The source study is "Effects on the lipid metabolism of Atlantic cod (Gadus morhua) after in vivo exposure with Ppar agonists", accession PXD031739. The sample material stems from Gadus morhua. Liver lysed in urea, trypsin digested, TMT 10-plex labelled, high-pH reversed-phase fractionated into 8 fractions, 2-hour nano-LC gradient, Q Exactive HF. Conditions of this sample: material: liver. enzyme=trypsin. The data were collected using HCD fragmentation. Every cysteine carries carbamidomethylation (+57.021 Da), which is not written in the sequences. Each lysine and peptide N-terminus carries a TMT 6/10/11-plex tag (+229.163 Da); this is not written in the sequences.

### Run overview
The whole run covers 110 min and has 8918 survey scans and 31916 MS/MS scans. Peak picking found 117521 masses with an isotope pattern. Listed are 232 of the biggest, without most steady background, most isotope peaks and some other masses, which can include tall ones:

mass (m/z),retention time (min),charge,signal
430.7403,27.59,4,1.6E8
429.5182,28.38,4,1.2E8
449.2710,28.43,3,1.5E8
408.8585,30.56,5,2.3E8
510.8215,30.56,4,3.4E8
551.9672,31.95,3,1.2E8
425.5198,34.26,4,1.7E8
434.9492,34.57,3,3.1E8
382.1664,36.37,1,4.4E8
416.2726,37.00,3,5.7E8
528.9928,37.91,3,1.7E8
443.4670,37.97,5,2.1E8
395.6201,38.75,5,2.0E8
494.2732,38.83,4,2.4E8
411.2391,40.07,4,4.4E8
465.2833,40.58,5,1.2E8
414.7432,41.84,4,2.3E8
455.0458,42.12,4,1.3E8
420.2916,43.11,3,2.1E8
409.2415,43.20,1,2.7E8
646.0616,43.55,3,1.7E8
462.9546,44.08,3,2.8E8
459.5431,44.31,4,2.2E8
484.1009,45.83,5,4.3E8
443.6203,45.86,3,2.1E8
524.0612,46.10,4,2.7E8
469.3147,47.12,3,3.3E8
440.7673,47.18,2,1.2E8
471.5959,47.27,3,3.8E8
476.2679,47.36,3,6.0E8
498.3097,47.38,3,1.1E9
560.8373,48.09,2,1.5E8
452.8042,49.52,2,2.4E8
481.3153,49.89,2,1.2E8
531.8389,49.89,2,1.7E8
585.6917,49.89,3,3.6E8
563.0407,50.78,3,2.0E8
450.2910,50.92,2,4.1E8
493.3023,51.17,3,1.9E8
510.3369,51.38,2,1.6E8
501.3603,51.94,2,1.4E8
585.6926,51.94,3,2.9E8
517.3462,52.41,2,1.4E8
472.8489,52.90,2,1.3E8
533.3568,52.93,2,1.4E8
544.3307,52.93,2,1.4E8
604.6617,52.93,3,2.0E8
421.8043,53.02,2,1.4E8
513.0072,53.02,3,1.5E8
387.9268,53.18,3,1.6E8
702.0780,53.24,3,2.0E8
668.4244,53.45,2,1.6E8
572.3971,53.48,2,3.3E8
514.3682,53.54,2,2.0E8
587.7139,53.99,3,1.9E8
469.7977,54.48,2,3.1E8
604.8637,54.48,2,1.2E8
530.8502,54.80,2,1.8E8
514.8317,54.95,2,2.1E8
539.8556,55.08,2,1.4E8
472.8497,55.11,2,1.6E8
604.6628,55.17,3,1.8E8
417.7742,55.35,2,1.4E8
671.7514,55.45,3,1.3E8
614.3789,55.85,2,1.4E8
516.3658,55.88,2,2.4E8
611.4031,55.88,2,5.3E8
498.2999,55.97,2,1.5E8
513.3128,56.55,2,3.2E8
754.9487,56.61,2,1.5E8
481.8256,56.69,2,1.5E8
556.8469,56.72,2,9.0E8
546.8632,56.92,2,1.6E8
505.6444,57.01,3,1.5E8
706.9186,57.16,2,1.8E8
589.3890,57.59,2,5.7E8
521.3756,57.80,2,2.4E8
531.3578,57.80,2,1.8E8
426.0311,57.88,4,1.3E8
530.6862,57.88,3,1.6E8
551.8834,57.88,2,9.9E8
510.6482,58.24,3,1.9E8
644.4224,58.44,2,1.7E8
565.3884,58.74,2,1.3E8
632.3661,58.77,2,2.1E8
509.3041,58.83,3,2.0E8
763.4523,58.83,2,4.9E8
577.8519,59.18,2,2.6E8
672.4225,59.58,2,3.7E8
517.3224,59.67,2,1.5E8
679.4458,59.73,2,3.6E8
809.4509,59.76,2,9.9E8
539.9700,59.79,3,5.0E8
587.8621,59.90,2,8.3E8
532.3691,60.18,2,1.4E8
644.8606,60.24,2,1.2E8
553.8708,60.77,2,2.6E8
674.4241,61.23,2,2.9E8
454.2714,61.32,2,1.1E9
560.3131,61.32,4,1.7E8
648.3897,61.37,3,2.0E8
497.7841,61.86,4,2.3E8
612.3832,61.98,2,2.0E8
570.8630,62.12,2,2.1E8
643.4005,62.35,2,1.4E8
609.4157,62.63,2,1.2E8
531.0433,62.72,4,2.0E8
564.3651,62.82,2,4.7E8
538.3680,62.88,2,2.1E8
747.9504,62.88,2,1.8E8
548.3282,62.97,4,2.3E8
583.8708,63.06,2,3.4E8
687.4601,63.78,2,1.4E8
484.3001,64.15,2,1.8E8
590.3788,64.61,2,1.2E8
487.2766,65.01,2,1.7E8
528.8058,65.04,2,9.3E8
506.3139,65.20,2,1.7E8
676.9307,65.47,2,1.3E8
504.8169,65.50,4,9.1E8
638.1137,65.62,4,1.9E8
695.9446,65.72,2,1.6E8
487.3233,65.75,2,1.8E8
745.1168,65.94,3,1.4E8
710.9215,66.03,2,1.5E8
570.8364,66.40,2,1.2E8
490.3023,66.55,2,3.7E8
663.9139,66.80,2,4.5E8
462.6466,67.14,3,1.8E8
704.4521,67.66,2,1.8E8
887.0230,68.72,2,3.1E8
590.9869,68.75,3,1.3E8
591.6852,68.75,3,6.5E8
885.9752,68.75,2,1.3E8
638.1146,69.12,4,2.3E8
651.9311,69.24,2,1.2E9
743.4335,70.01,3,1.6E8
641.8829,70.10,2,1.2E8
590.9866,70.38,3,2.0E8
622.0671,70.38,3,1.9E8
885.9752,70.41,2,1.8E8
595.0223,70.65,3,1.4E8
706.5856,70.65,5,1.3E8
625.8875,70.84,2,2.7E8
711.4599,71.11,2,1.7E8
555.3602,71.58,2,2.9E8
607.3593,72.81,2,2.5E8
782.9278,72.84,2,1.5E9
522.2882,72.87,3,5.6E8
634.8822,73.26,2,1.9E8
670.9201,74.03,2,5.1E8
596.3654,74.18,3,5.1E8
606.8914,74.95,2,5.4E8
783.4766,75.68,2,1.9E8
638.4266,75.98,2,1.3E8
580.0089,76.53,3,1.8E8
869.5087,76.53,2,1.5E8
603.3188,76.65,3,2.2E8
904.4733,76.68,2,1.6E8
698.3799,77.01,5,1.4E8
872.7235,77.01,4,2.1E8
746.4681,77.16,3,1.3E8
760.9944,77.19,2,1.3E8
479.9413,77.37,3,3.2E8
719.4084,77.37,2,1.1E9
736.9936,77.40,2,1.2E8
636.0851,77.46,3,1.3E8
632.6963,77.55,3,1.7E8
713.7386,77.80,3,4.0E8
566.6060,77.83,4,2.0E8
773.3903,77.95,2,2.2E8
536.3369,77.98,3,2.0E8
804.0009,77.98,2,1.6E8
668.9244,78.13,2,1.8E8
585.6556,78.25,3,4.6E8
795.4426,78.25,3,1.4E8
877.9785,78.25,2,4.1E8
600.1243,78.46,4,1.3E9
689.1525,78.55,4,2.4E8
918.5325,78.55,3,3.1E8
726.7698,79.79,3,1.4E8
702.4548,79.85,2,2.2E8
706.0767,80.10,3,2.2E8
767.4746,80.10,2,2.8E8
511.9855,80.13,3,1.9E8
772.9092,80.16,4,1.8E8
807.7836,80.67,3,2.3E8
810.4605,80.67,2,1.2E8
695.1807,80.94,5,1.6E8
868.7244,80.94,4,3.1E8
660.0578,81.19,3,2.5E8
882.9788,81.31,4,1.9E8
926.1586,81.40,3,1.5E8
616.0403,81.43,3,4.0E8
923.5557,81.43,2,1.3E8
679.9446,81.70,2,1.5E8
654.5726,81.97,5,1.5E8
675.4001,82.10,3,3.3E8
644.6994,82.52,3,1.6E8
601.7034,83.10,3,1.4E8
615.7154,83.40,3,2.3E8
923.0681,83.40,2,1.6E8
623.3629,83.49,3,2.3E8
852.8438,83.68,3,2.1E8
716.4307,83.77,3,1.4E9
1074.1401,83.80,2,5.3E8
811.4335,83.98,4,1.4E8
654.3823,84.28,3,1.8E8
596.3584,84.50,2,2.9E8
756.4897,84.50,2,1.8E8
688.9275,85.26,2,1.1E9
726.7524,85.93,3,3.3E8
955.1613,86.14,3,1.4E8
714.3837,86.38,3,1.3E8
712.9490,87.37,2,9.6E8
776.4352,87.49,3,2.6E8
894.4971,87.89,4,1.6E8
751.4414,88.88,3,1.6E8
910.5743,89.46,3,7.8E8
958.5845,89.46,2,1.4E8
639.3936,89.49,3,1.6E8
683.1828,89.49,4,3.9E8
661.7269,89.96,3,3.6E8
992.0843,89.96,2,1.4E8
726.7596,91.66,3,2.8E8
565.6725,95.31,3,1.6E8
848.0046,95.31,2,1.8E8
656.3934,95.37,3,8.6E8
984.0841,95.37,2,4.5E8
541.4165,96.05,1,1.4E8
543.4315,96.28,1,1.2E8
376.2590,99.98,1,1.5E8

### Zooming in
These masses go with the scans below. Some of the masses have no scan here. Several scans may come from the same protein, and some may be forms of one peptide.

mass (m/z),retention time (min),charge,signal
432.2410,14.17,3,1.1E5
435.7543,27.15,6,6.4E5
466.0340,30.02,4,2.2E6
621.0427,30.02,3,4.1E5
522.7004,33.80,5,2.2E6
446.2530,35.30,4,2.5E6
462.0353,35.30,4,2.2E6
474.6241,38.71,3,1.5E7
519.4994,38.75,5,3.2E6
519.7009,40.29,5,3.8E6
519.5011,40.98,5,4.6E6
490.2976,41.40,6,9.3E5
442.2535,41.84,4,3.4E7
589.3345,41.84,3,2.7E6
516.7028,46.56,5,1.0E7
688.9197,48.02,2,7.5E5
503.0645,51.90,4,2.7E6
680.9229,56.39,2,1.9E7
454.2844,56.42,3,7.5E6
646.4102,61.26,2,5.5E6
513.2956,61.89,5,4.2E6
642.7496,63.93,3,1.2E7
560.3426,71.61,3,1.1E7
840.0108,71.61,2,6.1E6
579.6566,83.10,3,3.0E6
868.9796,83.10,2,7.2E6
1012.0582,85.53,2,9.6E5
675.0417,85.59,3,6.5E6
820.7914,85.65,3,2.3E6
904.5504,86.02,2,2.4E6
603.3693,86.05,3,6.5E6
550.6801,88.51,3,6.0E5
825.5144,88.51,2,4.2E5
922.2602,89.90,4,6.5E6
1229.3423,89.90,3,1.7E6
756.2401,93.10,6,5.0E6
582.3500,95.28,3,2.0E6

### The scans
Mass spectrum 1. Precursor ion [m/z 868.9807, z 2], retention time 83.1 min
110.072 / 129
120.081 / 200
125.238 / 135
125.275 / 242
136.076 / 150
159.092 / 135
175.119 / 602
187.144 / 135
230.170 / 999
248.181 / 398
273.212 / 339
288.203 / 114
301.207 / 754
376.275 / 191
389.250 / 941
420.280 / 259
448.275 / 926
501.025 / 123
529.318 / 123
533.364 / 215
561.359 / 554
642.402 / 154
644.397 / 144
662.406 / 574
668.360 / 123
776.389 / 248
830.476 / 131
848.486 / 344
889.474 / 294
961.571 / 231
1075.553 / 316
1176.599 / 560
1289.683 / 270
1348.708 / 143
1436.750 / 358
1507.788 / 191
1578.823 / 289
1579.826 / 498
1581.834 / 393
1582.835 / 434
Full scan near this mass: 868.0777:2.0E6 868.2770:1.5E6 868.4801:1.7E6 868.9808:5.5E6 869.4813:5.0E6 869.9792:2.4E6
Ions assigned: 175.119 -> y1; 288.203 -> y2; 389.250 -> y3; 776.389 -> y7; 889.474 -> y8; 1075.553 -> y9; 1176.599 -> y10; 1289.683 -> y11; 1436.750 -> y12; 301.207 -> b1; 448.275 -> b2; 561.359 -> b3; 662.406 -> b4; 848.486 -> b5; 961.571 -> b6; 1348.708 -> b10; 644.397 -> b4-H2O; 830.476 -> b5-H2O; 273.212 -> a1; 420.280 -> a2; 533.364 -> a3; 120.081 -> imm(F); 159.092 -> imm(W); 230.170 -> tag ion
Top hit: AFITWLSNADTIR 99%

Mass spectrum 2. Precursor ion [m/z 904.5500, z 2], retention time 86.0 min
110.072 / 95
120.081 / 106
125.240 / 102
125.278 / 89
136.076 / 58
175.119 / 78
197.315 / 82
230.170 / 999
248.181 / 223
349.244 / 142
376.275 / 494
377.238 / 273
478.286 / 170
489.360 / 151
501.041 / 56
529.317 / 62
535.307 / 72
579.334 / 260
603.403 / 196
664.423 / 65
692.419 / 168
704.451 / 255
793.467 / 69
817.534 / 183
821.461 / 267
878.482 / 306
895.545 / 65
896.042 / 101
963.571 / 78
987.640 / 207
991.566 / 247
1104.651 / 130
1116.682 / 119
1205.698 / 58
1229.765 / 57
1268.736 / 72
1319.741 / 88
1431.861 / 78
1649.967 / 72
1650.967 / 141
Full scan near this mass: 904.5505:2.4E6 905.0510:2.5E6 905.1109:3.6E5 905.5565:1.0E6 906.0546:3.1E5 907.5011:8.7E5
Ions assigned: 376.275 -> y1; 489.360 -> y2; 603.403 -> y3; 704.451 -> y4; 817.534 -> y5; 987.640 -> y7; 1116.682 -> y8; 1229.765 -> y9; 1431.861 -> y11; 377.238 -> b1; 478.286 -> b2; 579.334 -> b3; 692.419 -> b4; 821.461 -> b5; 878.482 -> b6; 991.566 -> b7; 1104.651 -> b8; 1205.698 -> b9; 1319.741 -> b10; 349.244 -> a1; 664.423 -> a4; 793.467 -> a5; 963.571 -> a7; 895.545 -> precursor-H2O++; 896.042 -> precursor-NH3++; 120.081 -> imm(F); 230.170 -> tag ion
Top hit: FTTLEGLLTNIK 99%

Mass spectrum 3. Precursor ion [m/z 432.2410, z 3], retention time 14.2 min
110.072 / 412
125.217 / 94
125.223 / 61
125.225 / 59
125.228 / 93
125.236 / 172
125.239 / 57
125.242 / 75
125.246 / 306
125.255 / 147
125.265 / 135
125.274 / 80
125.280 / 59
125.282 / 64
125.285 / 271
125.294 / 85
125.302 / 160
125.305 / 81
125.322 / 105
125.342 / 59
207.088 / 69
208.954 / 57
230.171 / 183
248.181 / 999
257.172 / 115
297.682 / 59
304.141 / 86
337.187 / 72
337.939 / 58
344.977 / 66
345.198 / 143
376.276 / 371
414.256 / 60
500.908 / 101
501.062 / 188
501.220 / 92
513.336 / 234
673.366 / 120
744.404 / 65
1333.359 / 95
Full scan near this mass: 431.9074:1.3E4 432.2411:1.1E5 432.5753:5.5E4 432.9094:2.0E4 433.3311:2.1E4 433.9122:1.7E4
Ions assigned: 376.276 -> y1; 513.336 -> y2; 257.172 -> y2++; 673.366 -> y3; 337.187 -> y3++; 744.404 -> y4; 414.256 -> b2; 110.072 -> imm(H); 230.171 -> tag ion
Top hit: PSHACHK 98%

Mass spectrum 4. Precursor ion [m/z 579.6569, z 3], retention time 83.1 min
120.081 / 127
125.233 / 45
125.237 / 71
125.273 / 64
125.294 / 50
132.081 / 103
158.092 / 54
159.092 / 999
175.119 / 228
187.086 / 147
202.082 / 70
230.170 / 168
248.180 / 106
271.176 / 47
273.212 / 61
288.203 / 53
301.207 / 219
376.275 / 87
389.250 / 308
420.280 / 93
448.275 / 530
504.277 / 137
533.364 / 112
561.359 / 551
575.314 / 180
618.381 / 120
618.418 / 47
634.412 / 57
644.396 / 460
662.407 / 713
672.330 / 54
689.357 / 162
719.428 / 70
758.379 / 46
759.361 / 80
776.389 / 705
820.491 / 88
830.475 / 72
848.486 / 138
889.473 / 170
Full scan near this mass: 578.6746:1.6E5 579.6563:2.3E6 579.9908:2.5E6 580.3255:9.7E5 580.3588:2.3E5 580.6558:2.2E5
Same neutral mass as scan 1, in a different charge state and at about the same time. Shared peaks include that scan's b3, b4, b5, y1, y2, y3, y7 and y8.
Ions assigned: 175.119 -> y1; 288.203 -> y2; 389.250 -> y3; 504.277 -> y4; 575.314 -> y5; 689.357 -> y6; 776.389 -> y7; 889.473 -> y8; 301.207 -> b1; 448.275 -> b2; 561.359 -> b3; 662.407 -> b4; 848.486 -> b5; 158.092 -> y1-NH3; 271.176 -> y2-NH3; 672.330 -> y6-NH3; 758.379 -> y7-H2O; 759.361 -> y7-NH3; 644.396 -> b4-H2O; 830.475 -> b5-H2O; 273.212 -> a1; 420.280 -> a2; 533.364 -> a3; 634.412 -> a4; 820.491 -> a5; 202.082 -> internal-SN; 120.081 -> imm(F); 159.092 -> imm(W); 230.170 -> tag ion
Top hit: AFITWLSNADTIR 99%

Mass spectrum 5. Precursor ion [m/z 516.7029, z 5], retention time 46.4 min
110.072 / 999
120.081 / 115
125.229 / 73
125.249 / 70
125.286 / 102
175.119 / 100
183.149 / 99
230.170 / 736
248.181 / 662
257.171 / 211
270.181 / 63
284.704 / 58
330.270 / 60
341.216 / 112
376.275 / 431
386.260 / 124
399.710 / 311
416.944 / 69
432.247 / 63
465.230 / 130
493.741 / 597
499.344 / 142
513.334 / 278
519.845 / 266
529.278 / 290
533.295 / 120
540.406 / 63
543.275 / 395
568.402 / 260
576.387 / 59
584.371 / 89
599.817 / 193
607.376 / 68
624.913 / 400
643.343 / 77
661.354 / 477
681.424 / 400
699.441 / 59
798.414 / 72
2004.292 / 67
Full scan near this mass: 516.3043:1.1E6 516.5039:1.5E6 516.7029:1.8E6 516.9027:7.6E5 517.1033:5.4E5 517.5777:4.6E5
Ions assigned: 376.275 -> y1; 513.334 -> y2; 257.171 -> y2++; 584.371 -> y3; 681.424 -> y4; 341.216 -> y4++; 519.845 -> y5++; 576.387 -> y6++; 624.913 -> y7++; 416.944 -> y7+++; 432.247 -> b2; 533.295 -> b3; 661.354 -> b4; 798.414 -> b5; 399.710 -> b5++; 465.230 -> b6++; 493.741 -> b7++; 543.275 -> b8++; 599.817 -> b9++; 643.343 -> b4-H2O; 270.181 -> internal-GVL; 568.402 -> internal-PIK; 699.441 -> internal-MPIK; 110.072 -> imm(H); 230.170 -> tag ion
Top hit: MATQHMGVLMPIKPAHK selected as M+2 99%

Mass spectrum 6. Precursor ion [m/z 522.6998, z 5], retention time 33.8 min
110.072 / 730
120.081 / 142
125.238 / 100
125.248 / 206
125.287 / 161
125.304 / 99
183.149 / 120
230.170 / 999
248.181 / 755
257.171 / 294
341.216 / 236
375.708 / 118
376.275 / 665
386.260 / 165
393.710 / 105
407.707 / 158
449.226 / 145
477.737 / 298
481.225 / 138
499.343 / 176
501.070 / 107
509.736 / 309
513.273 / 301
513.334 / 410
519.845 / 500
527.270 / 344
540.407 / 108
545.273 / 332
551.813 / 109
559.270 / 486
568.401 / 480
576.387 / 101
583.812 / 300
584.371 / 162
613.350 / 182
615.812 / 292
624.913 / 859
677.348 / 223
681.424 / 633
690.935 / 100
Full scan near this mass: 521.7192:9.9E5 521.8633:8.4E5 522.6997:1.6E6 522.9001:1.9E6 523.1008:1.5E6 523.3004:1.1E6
Ions assigned: 376.275 -> y1; 513.334 -> y2; 257.171 -> y2++; 584.371 -> y3; 681.424 -> y4; 341.216 -> y4++; 519.845 -> y5++; 576.387 -> y6++; 624.913 -> y7++; 677.348 -> b4; 407.707 -> b5++; 481.225 -> b6++; 509.736 -> b7++; 559.270 -> b8++; 615.812 -> b9++; 613.350 -> b4-CH4SO; 568.401 -> internal-PIK; 110.072 -> imm(H); 230.170 -> tag ion
Top hit: M(ox)ATQHM(ox)GVLMPIKPAHK 99%

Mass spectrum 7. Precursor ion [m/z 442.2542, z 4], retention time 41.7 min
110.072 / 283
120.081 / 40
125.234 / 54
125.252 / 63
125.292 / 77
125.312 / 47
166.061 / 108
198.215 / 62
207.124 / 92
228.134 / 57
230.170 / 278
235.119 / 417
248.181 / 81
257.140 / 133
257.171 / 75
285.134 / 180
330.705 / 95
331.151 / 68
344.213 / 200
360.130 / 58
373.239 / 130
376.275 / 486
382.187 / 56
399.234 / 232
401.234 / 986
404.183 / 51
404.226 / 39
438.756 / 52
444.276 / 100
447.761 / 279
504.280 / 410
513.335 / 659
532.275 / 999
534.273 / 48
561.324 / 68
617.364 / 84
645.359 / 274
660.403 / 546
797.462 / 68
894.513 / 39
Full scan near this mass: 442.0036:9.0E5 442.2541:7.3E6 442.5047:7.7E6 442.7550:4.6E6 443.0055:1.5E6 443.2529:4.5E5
Ions assigned: 376.275 -> y1; 513.335 -> y2; 257.171 -> y2++; 660.403 -> y3; 330.705 -> y3++; 797.462 -> y4; 399.234 -> y4++; 894.513 -> y5; 447.761 -> y5++; 561.324 -> y7++; 344.213 -> b1; 401.234 -> b2; 532.275 -> b3; 645.359 -> b4; 373.239 -> a2; 504.280 -> a3; 617.364 -> a4; 207.124 -> internal-PH-CO; 228.134 -> internal-LN; 235.119 -> internal-PH; 257.140 -> internal-HF-CO; 285.134 -> internal-HF; 382.187 -> internal-PHF; 110.072 -> imm(H); 120.081 -> imm(F); 230.170 -> tag ion
Top hit: NGMILNPHFHK 99%

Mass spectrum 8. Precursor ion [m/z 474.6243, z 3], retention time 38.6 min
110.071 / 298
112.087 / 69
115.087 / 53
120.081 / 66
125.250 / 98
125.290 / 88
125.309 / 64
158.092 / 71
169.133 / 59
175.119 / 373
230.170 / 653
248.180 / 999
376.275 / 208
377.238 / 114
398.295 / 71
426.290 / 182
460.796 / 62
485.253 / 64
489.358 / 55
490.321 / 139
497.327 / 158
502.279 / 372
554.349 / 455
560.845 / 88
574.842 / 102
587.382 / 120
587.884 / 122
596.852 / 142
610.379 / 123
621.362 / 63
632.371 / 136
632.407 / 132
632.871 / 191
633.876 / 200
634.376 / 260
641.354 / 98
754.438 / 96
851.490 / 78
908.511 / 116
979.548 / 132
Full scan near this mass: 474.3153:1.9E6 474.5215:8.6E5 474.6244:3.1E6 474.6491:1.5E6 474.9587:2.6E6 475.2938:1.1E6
Ions assigned: 175.119 -> y1; 502.279 -> y4; 426.290 -> b2; 497.327 -> b3; 554.349 -> b4; 460.796 -> b7++; 574.842 -> b9++; 158.092 -> y1-NH3; 485.253 -> y4-NH3; 641.354 -> y5-NH3; 754.438 -> y6-NH3; 851.490 -> y7-NH3; 908.511 -> y8-NH3; 979.548 -> y9-NH3; 398.295 -> a2; 112.087 -> imm(R-NH3); 230.170 -> tag ion
Top hit: PVAGPLRPMVR 99%

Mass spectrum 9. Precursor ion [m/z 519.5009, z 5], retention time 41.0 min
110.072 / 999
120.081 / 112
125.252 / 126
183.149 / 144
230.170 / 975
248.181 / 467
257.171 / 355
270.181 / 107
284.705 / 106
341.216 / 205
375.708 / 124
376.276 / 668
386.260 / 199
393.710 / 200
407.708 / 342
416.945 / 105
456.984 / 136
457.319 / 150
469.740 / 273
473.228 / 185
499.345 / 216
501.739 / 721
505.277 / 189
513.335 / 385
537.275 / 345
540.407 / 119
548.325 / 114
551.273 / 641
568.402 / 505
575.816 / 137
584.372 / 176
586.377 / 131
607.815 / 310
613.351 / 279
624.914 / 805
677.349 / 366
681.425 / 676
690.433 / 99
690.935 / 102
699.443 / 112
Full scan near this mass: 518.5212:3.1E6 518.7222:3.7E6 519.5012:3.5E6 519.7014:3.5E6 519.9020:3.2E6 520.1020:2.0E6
Against scan 6, the neutral mass is about 15.99 Da lighter. Recurring here: that scan's b5++, y1, y2, y2++, y3, y4, y4++ and y7++. Shifted by that mass, divided by the ion's charge: that scan's b6++ to 473.228, b7++ to 501.739, b8++ to 551.273, b9++ to 607.815.
Ions assigned: 376.276 -> y1; 513.335 -> y2; 257.171 -> y2++; 584.372 -> y3; 681.425 -> y4; 341.216 -> y4++; 624.914 -> y7++; 416.945 -> y7+++; 690.433 -> y8++; 677.349 -> b4; 407.708 -> b5++; 473.228 -> b6++; 501.739 -> b7++; 551.273 -> b8++; 607.815 -> b9++; 613.351 -> b4-CH4SO; 270.181 -> internal-GVL; 568.402 -> internal-PIK; 699.443 -> internal-MPIK; 110.072 -> imm(H); 230.170 -> tag ion; 690.935 -> y8++ isotope
Top hit: M(ox)ATQHMGVLMPIKPAHK 99%

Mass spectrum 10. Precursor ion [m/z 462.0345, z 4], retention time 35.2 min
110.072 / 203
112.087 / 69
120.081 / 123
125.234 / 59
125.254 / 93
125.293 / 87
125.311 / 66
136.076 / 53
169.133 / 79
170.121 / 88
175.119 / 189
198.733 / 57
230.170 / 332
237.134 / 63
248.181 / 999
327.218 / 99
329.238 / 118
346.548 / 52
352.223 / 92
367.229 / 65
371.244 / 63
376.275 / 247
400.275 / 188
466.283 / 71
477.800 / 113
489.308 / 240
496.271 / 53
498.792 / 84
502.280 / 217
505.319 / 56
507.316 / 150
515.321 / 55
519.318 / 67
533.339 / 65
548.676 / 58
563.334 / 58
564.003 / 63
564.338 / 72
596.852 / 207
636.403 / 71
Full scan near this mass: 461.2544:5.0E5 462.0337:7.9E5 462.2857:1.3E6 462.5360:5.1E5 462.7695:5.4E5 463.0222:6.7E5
Ions assigned: 175.119 -> y1; 502.280 -> y4; 498.792 -> y9++; 596.852 -> y11++; 329.238 -> b1; 400.275 -> b2; 327.218 -> b4++; 489.308 -> b8++; 636.403 -> b4-NH3; 367.229 -> b5-NH3++; 112.087 -> imm(R-NH3); 230.170 -> tag ion
Top hit: VAPRPVAGPLRPMVR 90%

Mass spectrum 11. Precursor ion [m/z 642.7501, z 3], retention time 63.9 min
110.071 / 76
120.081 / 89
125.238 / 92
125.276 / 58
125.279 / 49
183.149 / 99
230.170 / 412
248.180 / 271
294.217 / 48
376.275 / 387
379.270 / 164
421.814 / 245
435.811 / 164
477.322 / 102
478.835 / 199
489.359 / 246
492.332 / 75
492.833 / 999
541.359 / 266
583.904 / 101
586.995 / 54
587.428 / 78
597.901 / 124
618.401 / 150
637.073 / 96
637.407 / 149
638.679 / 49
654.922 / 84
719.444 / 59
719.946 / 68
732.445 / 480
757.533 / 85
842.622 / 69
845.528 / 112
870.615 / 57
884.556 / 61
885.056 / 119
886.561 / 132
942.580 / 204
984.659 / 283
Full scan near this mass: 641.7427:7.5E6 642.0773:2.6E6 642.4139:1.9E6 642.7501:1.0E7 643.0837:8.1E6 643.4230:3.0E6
Ions assigned: 376.275 -> y1; 489.359 -> y2; 618.401 -> y3; 732.445 -> y4; 845.528 -> y5; 942.580 -> y6; 587.428 -> b1; 294.217 -> b1++; 757.533 -> b3; 379.270 -> b3++; 870.615 -> b4; 435.811 -> b4++; 984.659 -> b5; 492.833 -> b5++; 541.359 -> b6++; 597.901 -> b7++; 654.922 -> b8++; 719.444 -> b9++; 842.622 -> a4; 637.073 -> precursor-NH3+++; 230.170 -> tag ion; 637.407 -> precursor-NH3+++ isotope; 719.946 -> b9++ isotope
Top hit: KLGLNPLNELK 99%

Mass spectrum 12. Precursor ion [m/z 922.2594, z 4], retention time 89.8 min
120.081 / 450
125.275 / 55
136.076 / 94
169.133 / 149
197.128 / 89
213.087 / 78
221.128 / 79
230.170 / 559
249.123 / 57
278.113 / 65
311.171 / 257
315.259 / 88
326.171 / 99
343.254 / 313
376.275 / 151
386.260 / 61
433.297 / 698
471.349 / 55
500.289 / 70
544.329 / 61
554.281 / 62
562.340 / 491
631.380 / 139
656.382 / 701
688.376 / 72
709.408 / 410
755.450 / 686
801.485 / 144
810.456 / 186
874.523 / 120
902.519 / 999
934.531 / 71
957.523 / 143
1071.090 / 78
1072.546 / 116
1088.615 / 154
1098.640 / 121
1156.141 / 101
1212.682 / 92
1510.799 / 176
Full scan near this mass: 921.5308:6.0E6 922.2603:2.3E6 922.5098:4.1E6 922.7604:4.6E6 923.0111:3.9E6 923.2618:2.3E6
Ions assigned: 376.275 -> y1; 433.297 -> y2; 562.340 -> y3; 709.408 -> y4; 810.456 -> y5; 957.523 -> y6; 1072.546 -> y7; 1510.799 -> y11; 934.531 -> y12++; 1071.090 -> y14++; 1156.141 -> y16++; 343.254 -> b1; 656.382 -> b4; 755.450 -> b5; 902.519 -> b6; 1098.640 -> b8; 1212.682 -> b9; 1088.615 -> b15++; 544.329 -> y3-H2O; 315.259 -> a1; 874.523 -> a6; 169.133 -> internal-PV-CO; 197.128 -> internal-PV; 213.087 -> internal-PD; 221.128 -> internal-FT-CO; 249.123 -> internal-FT; 278.113 -> internal-NY; 311.171 -> internal-PVN; 326.171 -> internal-PDL; 471.349 -> internal-LK; 554.281 -> internal-PDLID; 631.380 -> internal-CLK; 120.081 -> imm(F); 136.076 -> imm(Y); 230.170 -> tag ion
Top hit: LPTDVFPVNYGLCLKPDLIDFTFEGK 99%

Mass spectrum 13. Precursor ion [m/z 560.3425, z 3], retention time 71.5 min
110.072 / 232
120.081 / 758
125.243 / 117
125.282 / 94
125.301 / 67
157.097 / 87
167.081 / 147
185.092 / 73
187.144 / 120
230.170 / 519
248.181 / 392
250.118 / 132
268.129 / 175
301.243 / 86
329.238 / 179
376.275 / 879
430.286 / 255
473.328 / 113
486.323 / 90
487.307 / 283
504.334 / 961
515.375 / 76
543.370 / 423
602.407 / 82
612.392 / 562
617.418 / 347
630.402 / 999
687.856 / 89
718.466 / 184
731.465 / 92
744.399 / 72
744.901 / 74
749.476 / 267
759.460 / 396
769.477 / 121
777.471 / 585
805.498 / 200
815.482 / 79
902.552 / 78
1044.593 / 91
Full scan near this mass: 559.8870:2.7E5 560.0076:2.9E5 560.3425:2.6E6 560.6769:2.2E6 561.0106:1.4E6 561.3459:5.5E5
Ions assigned: 376.275 -> y1; 504.334 -> y2; 617.418 -> y3; 718.466 -> y4; 805.498 -> y5; 902.552 -> y6; 329.238 -> b1; 430.286 -> b2; 543.370 -> b3; 630.402 -> b4; 777.471 -> b5; 486.323 -> y2-H2O; 487.307 -> y2-NH3; 612.392 -> b4-H2O; 759.460 -> b5-H2O; 1044.593 -> b8-H2O; 301.243 -> a1; 515.375 -> a3; 602.407 -> a4; 749.476 -> a5; 157.097 -> internal-PS-CO; 167.081 -> internal-PS-H2O; 185.092 -> internal-PS; 120.081 -> imm(F); 230.170 -> tag ion
Top hit: VTLSFPSTLQK 99%

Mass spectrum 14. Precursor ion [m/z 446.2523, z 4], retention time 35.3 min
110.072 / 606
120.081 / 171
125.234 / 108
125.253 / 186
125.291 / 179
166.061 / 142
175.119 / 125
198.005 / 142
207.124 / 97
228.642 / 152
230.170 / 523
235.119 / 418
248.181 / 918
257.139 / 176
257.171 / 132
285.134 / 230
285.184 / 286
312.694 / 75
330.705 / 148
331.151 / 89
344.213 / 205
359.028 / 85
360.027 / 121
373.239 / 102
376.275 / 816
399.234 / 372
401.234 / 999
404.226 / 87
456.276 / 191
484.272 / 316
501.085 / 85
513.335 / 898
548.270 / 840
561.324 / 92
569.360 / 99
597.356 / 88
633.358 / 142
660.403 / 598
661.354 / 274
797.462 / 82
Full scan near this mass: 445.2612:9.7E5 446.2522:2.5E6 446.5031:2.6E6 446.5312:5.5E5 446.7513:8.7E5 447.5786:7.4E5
Against scan 7, this peptide measures about 15.99 Da heavier. Shared peaks include that scan's y1, y2, y2++, y3, y3++, y4, y4++ and y7++. Shifted by that mass: scan 7's b3 to 548.270, b4 to 661.354.
Ions assigned: 376.275 -> y1; 513.335 -> y2; 257.171 -> y2++; 660.403 -> y3; 330.705 -> y3++; 797.462 -> y4; 399.234 -> y4++; 561.324 -> y7++; 344.213 -> b1; 401.234 -> b2; 548.270 -> b3; 661.354 -> b4; 484.272 -> b3-CH4SO; 597.356 -> b4-CH4SO; 373.239 -> a2; 633.358 -> a4; 207.124 -> internal-PH-CO; 235.119 -> internal-PH; 257.139 -> internal-HF-CO; 285.134 -> internal-HF; 110.072 -> imm(H); 120.081 -> imm(F); 230.170 -> tag ion
Top hit: NGM(ox)ILNPHFHK 99%

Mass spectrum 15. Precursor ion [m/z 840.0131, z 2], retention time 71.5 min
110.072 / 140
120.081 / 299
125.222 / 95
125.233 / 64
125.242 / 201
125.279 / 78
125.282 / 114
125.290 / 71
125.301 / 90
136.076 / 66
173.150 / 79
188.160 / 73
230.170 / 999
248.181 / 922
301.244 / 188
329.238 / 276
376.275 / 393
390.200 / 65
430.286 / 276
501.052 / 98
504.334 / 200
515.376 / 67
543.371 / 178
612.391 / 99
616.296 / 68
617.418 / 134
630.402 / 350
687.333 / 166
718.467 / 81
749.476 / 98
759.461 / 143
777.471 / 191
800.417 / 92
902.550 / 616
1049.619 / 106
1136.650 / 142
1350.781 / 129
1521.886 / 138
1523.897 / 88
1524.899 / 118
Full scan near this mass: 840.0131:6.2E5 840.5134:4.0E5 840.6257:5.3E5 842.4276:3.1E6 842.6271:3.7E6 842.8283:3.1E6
The same neutral mass as scan 13, at another charge and at about the same time. Shared peaks include that scan's b3, b4, b5, y1, y2, y3, y4 and y6.
Ions assigned: 376.275 -> y1; 504.334 -> y2; 617.418 -> y3; 718.467 -> y4; 902.550 -> y6; 1049.619 -> y7; 1136.650 -> y8; 1350.781 -> y10; 329.238 -> b1; 430.286 -> b2; 543.371 -> b3; 630.402 -> b4; 777.471 -> b5; 612.391 -> b4-H2O; 759.461 -> b5-H2O; 301.244 -> a1; 515.376 -> a3; 749.476 -> a5; 120.081 -> imm(F); 230.170 -> tag ion
Top hit: VTLSFPSTLQK 99%

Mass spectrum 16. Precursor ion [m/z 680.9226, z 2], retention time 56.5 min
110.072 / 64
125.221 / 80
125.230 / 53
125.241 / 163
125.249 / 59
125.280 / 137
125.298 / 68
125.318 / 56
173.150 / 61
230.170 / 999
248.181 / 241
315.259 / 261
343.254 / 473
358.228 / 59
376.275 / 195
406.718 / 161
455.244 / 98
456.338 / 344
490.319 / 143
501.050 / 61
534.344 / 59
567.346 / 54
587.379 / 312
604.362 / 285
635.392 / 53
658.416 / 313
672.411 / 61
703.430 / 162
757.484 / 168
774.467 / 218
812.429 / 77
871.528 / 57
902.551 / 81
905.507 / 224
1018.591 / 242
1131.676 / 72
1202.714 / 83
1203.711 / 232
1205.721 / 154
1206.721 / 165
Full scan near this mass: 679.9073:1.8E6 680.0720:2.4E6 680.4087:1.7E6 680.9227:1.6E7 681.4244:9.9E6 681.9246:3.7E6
Ions assigned: 376.275 -> y1; 490.319 -> y2; 604.362 -> y3; 703.430 -> y4; 774.467 -> y5; 905.507 -> y6; 1018.591 -> y7; 343.254 -> b1; 456.338 -> b2; 587.379 -> b3; 658.416 -> b4; 757.484 -> b5; 871.528 -> b6; 315.259 -> a1; 672.411 -> precursor-NH3++; 230.170 -> tag ion
Top hit: ILMAVNNK 99%

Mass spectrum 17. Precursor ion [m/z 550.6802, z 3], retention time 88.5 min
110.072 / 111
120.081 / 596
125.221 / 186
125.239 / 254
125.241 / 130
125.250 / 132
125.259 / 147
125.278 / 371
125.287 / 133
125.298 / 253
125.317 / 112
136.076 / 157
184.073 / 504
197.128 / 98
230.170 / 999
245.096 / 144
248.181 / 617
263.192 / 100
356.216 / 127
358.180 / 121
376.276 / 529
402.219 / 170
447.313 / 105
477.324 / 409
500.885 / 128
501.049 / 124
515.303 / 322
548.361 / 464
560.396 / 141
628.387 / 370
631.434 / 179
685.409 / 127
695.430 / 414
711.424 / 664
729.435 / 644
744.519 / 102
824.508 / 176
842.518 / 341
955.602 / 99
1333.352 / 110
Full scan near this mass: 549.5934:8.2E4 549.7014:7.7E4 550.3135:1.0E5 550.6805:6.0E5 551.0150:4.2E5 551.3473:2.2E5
Ions assigned: 376.276 -> y1; 477.324 -> y2; 548.361 -> y3; 695.430 -> y4; 402.219 -> b2; 515.303 -> b3; 628.387 -> b4; 729.435 -> b5; 842.518 -> b6; 955.602 -> b7; 711.424 -> b5-H2O; 824.508 -> b6-H2O; 120.081 -> imm(F); 230.170 -> tag ion
Top hit: GDILTIIFATK 99%

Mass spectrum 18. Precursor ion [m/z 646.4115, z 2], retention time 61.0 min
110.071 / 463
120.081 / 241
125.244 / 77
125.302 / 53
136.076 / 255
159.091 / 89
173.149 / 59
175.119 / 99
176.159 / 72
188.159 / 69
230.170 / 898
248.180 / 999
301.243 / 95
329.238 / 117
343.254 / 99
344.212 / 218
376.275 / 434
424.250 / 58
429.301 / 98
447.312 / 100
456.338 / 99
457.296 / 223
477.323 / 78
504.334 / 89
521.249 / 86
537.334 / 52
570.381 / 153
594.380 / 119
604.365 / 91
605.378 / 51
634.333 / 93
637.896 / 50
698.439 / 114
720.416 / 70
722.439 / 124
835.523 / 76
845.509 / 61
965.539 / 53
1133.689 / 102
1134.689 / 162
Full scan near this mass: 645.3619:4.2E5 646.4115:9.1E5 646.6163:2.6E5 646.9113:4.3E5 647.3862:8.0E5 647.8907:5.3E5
Ions assigned: 376.275 -> y1; 447.312 -> y2; 594.380 -> y3; 722.439 -> y4; 835.523 -> y5; 344.212 -> b1; 457.296 -> b2; 570.381 -> b3; 698.439 -> b4; 845.509 -> b5; 429.301 -> a2; 637.896 -> precursor-NH3++; 120.081 -> imm(F); 230.170 -> tag ion
Top hit: NLIQFAK 99%

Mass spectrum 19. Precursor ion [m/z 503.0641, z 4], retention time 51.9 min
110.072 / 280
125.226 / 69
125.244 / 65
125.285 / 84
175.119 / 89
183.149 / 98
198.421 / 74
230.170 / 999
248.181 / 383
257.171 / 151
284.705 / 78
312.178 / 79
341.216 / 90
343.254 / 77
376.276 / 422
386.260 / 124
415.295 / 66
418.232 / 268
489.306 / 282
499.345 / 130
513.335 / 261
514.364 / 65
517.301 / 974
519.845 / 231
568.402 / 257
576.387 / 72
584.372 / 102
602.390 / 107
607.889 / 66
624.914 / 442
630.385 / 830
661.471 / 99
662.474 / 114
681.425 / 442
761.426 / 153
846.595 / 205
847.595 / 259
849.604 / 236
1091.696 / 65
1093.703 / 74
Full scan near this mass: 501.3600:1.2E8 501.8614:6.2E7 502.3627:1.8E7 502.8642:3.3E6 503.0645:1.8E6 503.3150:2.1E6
Compared with scan 9, this peptide measures about 584.24 Da lighter. The peaks in common include scan 9's y1, y2, y2++, y3, y4, y4++ and y7++.
Ions assigned: 376.276 -> y1; 513.335 -> y2; 257.171 -> y2++; 584.372 -> y3; 681.425 -> y4; 341.216 -> y4++; 519.845 -> y5++; 576.387 -> y6++; 624.914 -> y7++; 418.232 -> b2; 517.301 -> b3; 630.385 -> b4; 761.426 -> b5; 489.306 -> a3; 602.390 -> a4; 568.402 -> internal-PIK; 110.072 -> imm(H); 230.170 -> tag ion
Top hit: MGVLMPIKPAHK 99%

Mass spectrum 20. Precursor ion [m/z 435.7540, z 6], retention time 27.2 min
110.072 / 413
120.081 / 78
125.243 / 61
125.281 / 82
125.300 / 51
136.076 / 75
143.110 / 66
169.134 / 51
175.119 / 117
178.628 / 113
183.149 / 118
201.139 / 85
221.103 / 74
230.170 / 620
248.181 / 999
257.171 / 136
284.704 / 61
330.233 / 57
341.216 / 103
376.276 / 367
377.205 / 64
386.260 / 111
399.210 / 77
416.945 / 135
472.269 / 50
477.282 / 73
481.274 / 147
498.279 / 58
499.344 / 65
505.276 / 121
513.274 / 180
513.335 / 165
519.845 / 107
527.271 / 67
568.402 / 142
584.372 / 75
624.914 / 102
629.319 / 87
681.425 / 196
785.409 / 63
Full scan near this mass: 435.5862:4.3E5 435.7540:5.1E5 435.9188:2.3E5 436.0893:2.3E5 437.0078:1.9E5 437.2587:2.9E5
Ions assigned: 376.276 -> y1; 513.335 -> y2; 257.171 -> y2++; 584.372 -> y3; 681.425 -> y4; 341.216 -> y4++; 519.845 -> y5++; 624.914 -> y7++; 416.945 -> y7+++; 377.205 -> b1; 568.402 -> internal-PIK; 110.072 -> imm(H); 230.170 -> tag ion
Top hit: M(ox)ATQHM(ox)GVLMPIKPAHK 45%; M(ox)ATQHMGVLM(ox)PIKPAHK 40%

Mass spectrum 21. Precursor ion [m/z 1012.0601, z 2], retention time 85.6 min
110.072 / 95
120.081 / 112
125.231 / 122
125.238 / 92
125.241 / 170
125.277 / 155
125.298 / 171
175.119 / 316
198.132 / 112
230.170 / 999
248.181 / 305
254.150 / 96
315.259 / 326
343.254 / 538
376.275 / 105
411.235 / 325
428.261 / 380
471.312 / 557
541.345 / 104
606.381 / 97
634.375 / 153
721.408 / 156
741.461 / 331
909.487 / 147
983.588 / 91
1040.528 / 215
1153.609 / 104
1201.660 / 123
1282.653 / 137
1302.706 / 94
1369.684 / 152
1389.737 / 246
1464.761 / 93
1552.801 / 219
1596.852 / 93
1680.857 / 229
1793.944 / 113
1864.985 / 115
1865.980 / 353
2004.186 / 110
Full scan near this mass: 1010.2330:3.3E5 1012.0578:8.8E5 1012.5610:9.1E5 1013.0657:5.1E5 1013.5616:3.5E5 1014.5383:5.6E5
Ions assigned: 175.119 -> y1; 428.261 -> y4; 541.345 -> y5; 741.461 -> y7; 983.588 -> y9; 1201.660 -> y11; 1302.706 -> y12; 1389.737 -> y13; 1552.801 -> y14; 1680.857 -> y15; 343.254 -> b1; 471.312 -> b2; 634.375 -> b3; 721.408 -> b4; 909.487 -> b6; 1040.528 -> b7; 1153.609 -> b8; 1282.653 -> b9; 1369.684 -> b10; 411.235 -> y4-NH3; 1464.761 -> b11-H2O; 315.259 -> a1; 606.381 -> a3; 254.150 -> internal-PGV; 230.170 -> tag ion
Top hit: LQYSTSMLESLLPGVR 99%

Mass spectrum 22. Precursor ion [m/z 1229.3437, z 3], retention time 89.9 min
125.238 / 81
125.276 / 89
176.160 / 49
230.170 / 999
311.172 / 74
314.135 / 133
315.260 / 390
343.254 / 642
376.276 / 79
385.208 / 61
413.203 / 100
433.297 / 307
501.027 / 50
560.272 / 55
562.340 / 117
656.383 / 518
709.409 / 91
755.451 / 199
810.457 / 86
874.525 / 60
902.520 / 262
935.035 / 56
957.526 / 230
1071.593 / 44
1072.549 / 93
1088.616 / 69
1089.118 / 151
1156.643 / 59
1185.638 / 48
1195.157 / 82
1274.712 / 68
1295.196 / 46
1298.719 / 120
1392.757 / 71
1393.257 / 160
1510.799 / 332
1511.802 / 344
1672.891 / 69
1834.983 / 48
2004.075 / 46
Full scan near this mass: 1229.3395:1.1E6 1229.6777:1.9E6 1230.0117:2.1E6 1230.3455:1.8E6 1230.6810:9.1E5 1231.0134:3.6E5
The same neutral mass as scan 12, in a different charge state and at about the same time. The peaks in common include scan 12's y1, y2, y3, y4, y5, y6, y7 and y11.
Ions assigned: 376.276 -> y1; 433.297 -> y2; 562.340 -> y3; 709.409 -> y4; 810.457 -> y5; 957.526 -> y6; 1072.549 -> y7; 1185.638 -> y8; 1298.719 -> y9; 1510.799 -> y11; 1392.757 -> y20++; 343.254 -> b1; 656.383 -> b4; 755.451 -> b5; 902.520 -> b6; 1088.616 -> b15++; 315.260 -> a1; 874.525 -> a6; 311.172 -> internal-PVN; 314.135 -> internal-PTD; 413.203 -> internal-PTDV; 560.272 -> internal-PTDVF; 230.170 -> tag ion; 1089.118 -> b15++ isotope; 1393.257 -> y20++ isotope; 1511.802 -> y11 isotope
Top hit: LPTDVFPVNYGLCLKPDLIDFTFEGK 99%

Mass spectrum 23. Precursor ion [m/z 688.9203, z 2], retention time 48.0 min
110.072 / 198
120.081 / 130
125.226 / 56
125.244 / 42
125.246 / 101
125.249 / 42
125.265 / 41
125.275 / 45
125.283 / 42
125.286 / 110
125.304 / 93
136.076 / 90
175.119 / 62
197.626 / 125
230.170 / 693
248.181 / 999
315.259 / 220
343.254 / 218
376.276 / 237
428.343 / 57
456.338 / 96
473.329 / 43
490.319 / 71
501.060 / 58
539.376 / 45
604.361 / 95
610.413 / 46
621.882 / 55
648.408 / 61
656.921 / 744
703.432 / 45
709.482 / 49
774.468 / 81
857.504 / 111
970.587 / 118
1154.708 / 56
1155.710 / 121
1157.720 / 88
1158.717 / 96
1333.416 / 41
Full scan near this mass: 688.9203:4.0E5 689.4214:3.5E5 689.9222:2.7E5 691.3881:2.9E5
Compared with scan 16, this peptide measures about 16.00 Da heavier. The peaks in common include that scan's b1, b2, y1, y2, y3, y4 and y5.
Ions assigned: 376.276 -> y1; 490.319 -> y2; 604.361 -> y3; 703.432 -> y4; 774.468 -> y5; 343.254 -> b1; 456.338 -> b2; 857.504 -> y6-CH4SO; 970.587 -> y7-CH4SO; 539.376 -> b3-CH4SO; 610.413 -> b4-CH4SO; 709.482 -> b5-CH4SO; 315.259 -> a1; 428.343 -> a2; 656.921 -> precursor-CH4SO++; 230.170 -> tag ion
Top hit: ILM(ox)AVNNK 99%

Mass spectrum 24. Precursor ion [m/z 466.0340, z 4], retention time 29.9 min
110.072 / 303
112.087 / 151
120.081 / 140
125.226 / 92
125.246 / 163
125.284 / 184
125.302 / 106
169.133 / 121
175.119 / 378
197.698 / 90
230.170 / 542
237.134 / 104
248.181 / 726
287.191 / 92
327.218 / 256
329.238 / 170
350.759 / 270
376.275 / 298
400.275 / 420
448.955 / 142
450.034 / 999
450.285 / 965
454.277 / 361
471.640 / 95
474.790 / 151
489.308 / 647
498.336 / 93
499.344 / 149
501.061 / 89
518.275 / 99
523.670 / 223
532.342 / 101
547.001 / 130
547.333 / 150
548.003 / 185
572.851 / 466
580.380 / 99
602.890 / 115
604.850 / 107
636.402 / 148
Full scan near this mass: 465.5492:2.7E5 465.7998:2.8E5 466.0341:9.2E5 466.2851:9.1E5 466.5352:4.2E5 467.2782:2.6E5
Against scan 10, the neutral mass is about 16.00 Da heavier. The peaks in common include scan 10's b1, b2, b4++, b8++ and y1. Shifted by that mass, divided by the ion's charge: that scan's y4 to 518.275, y11++ to 604.850.
Ions assigned: 175.119 -> y1; 518.275 -> y4; 604.850 -> y11++; 329.238 -> b1; 400.275 -> b2; 327.218 -> b4++; 489.308 -> b8++; 454.277 -> y4-CH4SO; 572.851 -> y11-CH4SO++; 636.402 -> b4-NH3; 450.034 -> precursor-CH4SO++++; 450.285 -> internal-PRPV; 112.087 -> imm(R-NH3); 230.170 -> tag ion
Top hit: VAPRPVAGPLRPM(ox)VR 85%

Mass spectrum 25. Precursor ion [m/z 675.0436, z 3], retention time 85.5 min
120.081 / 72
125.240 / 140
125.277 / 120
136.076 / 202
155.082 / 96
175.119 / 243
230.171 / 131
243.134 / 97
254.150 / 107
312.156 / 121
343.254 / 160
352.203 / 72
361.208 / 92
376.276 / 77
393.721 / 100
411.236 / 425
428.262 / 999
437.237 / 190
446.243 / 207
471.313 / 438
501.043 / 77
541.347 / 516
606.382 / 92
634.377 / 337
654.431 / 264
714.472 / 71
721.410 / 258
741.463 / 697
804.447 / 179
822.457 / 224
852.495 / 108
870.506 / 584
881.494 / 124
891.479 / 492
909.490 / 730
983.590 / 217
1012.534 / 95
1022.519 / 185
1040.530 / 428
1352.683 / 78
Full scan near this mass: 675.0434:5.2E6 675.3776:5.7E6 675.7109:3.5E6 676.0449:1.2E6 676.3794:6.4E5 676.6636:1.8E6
The same neutral mass as scan 21, in a different charge state and at about the same time. Recurring here: scan 21's b4, b6, b7, y1, y4, y5, y7 and y9.
Ions assigned: 175.119 -> y1; 428.262 -> y4; 541.347 -> y5; 654.431 -> y6; 741.463 -> y7; 870.506 -> y8; 983.590 -> y9; 343.254 -> b1; 471.313 -> b2; 634.377 -> b3; 721.410 -> b4; 822.457 -> b5; 909.490 -> b6; 1040.530 -> b7; 411.236 -> y4-NH3; 852.495 -> y8-H2O; 804.447 -> b5-H2O; 891.479 -> b6-H2O; 1022.519 -> b7-H2O; 606.382 -> a3; 881.494 -> a6; 1012.534 -> a7; 155.082 -> internal-PG; 243.134 -> internal-LE; 254.150 -> internal-PGV; 136.076 -> imm(Y); 230.171 -> tag ion
Top hit: LQYSTSMLESLLPGVR 99%

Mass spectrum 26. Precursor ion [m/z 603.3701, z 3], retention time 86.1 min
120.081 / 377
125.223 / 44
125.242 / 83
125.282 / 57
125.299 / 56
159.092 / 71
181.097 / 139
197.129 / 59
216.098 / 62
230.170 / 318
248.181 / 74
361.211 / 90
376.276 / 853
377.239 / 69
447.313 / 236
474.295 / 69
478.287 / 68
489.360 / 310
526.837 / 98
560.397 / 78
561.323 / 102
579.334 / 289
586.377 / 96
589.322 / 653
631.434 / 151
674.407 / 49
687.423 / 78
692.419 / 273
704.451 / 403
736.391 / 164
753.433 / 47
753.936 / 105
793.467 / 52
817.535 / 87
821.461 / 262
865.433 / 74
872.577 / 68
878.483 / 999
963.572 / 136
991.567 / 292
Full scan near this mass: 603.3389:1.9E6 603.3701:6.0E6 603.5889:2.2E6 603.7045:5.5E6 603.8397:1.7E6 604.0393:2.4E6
The same neutral mass as scan 2, in a different charge state and at about the same time. Recurring here: that scan's b4, b5, b6, b7, y1, y2, y4 and y5.
Ions assigned: 376.276 -> y1; 489.360 -> y2; 704.451 -> y4; 817.535 -> y5; 377.239 -> b1; 478.287 -> b2; 579.334 -> b3; 692.419 -> b4; 821.461 -> b5; 878.483 -> b6; 991.567 -> b7; 586.377 -> y3-NH3; 687.423 -> y4-NH3; 561.323 -> b3-H2O; 674.407 -> b4-H2O; 793.467 -> a5; 963.572 -> a7; 216.098 -> internal-TN; 120.081 -> imm(F); 230.170 -> tag ion
Top hit: FTTLEGLLTNIK 99%

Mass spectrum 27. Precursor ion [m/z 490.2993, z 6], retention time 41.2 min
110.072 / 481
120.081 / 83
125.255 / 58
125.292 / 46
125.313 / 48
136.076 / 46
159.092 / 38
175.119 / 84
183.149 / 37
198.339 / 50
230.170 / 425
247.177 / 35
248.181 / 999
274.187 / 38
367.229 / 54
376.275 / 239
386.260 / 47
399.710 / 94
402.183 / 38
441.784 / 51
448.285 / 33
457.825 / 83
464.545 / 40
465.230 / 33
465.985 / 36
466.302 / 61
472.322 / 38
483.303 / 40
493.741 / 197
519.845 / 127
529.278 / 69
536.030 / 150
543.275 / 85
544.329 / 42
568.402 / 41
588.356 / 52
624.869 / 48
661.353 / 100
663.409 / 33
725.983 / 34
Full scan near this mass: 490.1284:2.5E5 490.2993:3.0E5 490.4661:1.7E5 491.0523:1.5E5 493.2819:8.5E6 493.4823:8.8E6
Ions assigned: 376.275 -> y1; 519.845 -> y5++; 465.985 -> y6+++; 536.030 -> y8+++; 661.353 -> b4; 399.710 -> b5++; 465.230 -> b6++; 493.741 -> b7++; 543.275 -> b8++; 568.402 -> internal-PIK; 663.409 -> internal-KPAH; 110.072 -> imm(H); 230.170 -> tag ion
Top hit: MATQHMGVLMPIKPAHKK selected as M+2 99%

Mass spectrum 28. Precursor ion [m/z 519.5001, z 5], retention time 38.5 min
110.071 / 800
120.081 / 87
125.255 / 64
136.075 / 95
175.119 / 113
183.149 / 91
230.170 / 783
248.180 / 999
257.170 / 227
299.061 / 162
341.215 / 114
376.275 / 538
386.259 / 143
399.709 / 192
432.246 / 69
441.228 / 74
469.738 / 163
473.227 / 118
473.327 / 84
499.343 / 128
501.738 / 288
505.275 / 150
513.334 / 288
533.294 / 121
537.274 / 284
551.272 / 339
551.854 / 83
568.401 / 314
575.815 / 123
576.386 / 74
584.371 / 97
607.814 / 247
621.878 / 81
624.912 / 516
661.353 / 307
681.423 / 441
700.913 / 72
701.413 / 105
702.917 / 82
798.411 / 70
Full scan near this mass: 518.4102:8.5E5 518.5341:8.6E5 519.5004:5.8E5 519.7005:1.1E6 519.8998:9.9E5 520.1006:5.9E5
Same precursor as scan 9, but 2 min earlier. A modification may sit on another residue here, which would move the fragments between the two sites. Shared peaks include scan 9's b9++, y1, y2, y2++, y3, y4, y4++ and y7++.
Ions assigned: 376.275 -> y1; 513.334 -> y2; 257.170 -> y2++; 584.371 -> y3; 681.423 -> y4; 341.215 -> y4++; 576.386 -> y6++; 624.912 -> y7++; 432.246 -> b2; 533.294 -> b3; 661.353 -> b4; 798.411 -> b5; 399.709 -> b5++; 473.227 -> b6++; 501.738 -> b7++; 551.272 -> b8++; 607.814 -> b9++; 568.401 -> internal-PIK; 110.071 -> imm(H); 230.170 -> tag ion
Top hit: MATQHM(ox)GVLMPIKPAHK 99%

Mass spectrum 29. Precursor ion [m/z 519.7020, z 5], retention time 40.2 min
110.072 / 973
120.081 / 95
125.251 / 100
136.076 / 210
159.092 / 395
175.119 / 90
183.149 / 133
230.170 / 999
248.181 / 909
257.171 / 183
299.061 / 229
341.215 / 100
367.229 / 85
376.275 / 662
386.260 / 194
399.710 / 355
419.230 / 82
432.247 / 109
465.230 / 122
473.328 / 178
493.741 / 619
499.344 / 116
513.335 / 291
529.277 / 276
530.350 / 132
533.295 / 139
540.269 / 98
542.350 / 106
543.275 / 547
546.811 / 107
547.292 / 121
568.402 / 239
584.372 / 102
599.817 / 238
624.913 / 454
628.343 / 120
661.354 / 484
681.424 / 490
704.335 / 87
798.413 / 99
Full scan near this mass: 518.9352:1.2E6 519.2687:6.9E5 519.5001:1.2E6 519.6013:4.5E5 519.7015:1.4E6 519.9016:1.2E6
Ions assigned: 376.275 -> y1; 513.335 -> y2; 257.171 -> y2++; 584.372 -> y3; 681.424 -> y4; 341.215 -> y4++; 624.913 -> y7++; 432.247 -> b2; 533.295 -> b3; 661.354 -> b4; 798.413 -> b5; 399.710 -> b5++; 465.230 -> b6++; 493.741 -> b7++; 543.275 -> b8++; 599.817 -> b9++; 568.402 -> internal-PIK; 110.072 -> imm(H); 230.170 -> tag ion
Top hit: MATQHMGVLM(ox)PIKPAHK selected as M+1 99%

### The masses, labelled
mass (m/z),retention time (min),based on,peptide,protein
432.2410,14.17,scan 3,PSHACHK,npepps
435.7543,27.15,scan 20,M(ox)ATQHM(ox)GVLMPIKPAHK (site uncertain),60S ribosomal protein L13 (A0A8C4YXM1)
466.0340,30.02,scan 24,VAPRPVAGPLRPM(ox)VR,60S ribosomal protein L13 (A0A8C4YXM1)
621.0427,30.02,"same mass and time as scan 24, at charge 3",VAPRPVAGPLRPM(ox)VR,60S ribosomal protein L13 (A0A8C4YXM1)
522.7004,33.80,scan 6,M(ox)ATQHM(ox)GVLMPIKPAHK,60S ribosomal protein L13 (A0A8C4YXM1)
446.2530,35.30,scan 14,NGM(ox)ILNPHFHK,60S ribosomal protein L13 (A0A8C4YXM1)
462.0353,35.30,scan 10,VAPRPVAGPLRPMVR,60S ribosomal protein L13 (A0A8C4YXM1)
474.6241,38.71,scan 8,PVAGPLRPMVR,60S ribosomal protein L13 (A0A8C4YXM1)
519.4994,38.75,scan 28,MATQHM(ox)GVLMPIKPAHK,60S ribosomal protein L13 (A0A8C4YXM1)
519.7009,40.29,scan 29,MATQHMGVLM(ox)PIKPAHK selected as M+1,60S ribosomal protein L13 (A0A8C4YXM1)
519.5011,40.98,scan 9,M(ox)ATQHMGVLMPIKPAHK,60S ribosomal protein L13 (A0A8C4YXM1)
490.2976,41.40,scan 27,MATQHMGVLMPIKPAHKK selected as M+2,60S ribosomal protein L13 (A0A8C4YXM1)
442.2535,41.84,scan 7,NGMILNPHFHK,60S ribosomal protein L13 (A0A8C4YXM1)
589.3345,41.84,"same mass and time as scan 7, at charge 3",NGMILNPHFHK,60S ribosomal protein L13 (A0A8C4YXM1)
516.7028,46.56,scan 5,MATQHMGVLMPIKPAHK selected as M+2,60S ribosomal protein L13 (A0A8C4YXM1)
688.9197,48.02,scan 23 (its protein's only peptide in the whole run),ILM(ox)AVNNK,pgrmc1 (rests on one peptide)
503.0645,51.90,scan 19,MGVLMPIKPAHK,60S ribosomal protein L13 (A0A8C4YXM1)
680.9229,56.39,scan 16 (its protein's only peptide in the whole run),ILMAVNNK,pgrmc1 (rests on one peptide)
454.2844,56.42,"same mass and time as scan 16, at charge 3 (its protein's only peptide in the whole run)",ILMAVNNK,pgrmc1 (rests on one peptide)
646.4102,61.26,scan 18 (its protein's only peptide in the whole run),NLIQFAK,HAO2 (rests on one peptide)
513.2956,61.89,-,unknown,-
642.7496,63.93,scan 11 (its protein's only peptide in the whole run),KLGLNPLNELK,Tumor protein D54 (A0A8C5A9D3) (rests on one peptide)
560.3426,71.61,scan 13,VTLSFPSTLQK,npepps
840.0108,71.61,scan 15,VTLSFPSTLQK,npepps
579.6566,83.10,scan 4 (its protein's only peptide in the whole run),AFITWLSNADTIR,tbl2 (rests on one peptide)
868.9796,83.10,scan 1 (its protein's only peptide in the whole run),AFITWLSNADTIR,tbl2 (rests on one peptide)
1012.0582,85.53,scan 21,LQYSTSMLESLLPGVR,npepps
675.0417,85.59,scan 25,LQYSTSMLESLLPGVR,npepps
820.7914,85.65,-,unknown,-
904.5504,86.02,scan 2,FTTLEGLLTNIK,Zinc finger ZPR1-type domain-containing protein (A0A8C5FTU5)
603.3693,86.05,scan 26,FTTLEGLLTNIK,Zinc finger ZPR1-type domain-containing protein (A0A8C5FTU5)
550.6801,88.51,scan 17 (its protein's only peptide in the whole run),GDILTIIFATK,Tyrosine-protein kinase (A0A8C5C129) (rests on one peptide)
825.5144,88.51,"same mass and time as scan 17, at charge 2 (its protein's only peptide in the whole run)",GDILTIIFATK,Tyrosine-protein kinase (A0A8C5C129) (rests on one peptide)
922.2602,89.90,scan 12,LPTDVFPVNYGLCLKPDLIDFTFEGK,npepps
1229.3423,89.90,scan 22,LPTDVFPVNYGLCLKPDLIDFTFEGK,npepps
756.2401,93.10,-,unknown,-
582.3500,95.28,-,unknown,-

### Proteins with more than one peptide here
- Scans 3, 12, 13, 15, 21, 22 and 25: 4 peptides of Aminopeptidase (npepps, A0A8C5D1X0). These scans cover residues 67-92, 142-152, 565-571 and 604-619 of its 931 residues.
- Scans 5, 6, 7, 8, 9, 10, 14, 19, 20, 24, 27, 28 and 29: 6 peptides of 60S ribosomal protein L13 (A0A8C4YXM1). These scans cover residues 6-16, 46-60 and 146-163 of its 234 residues.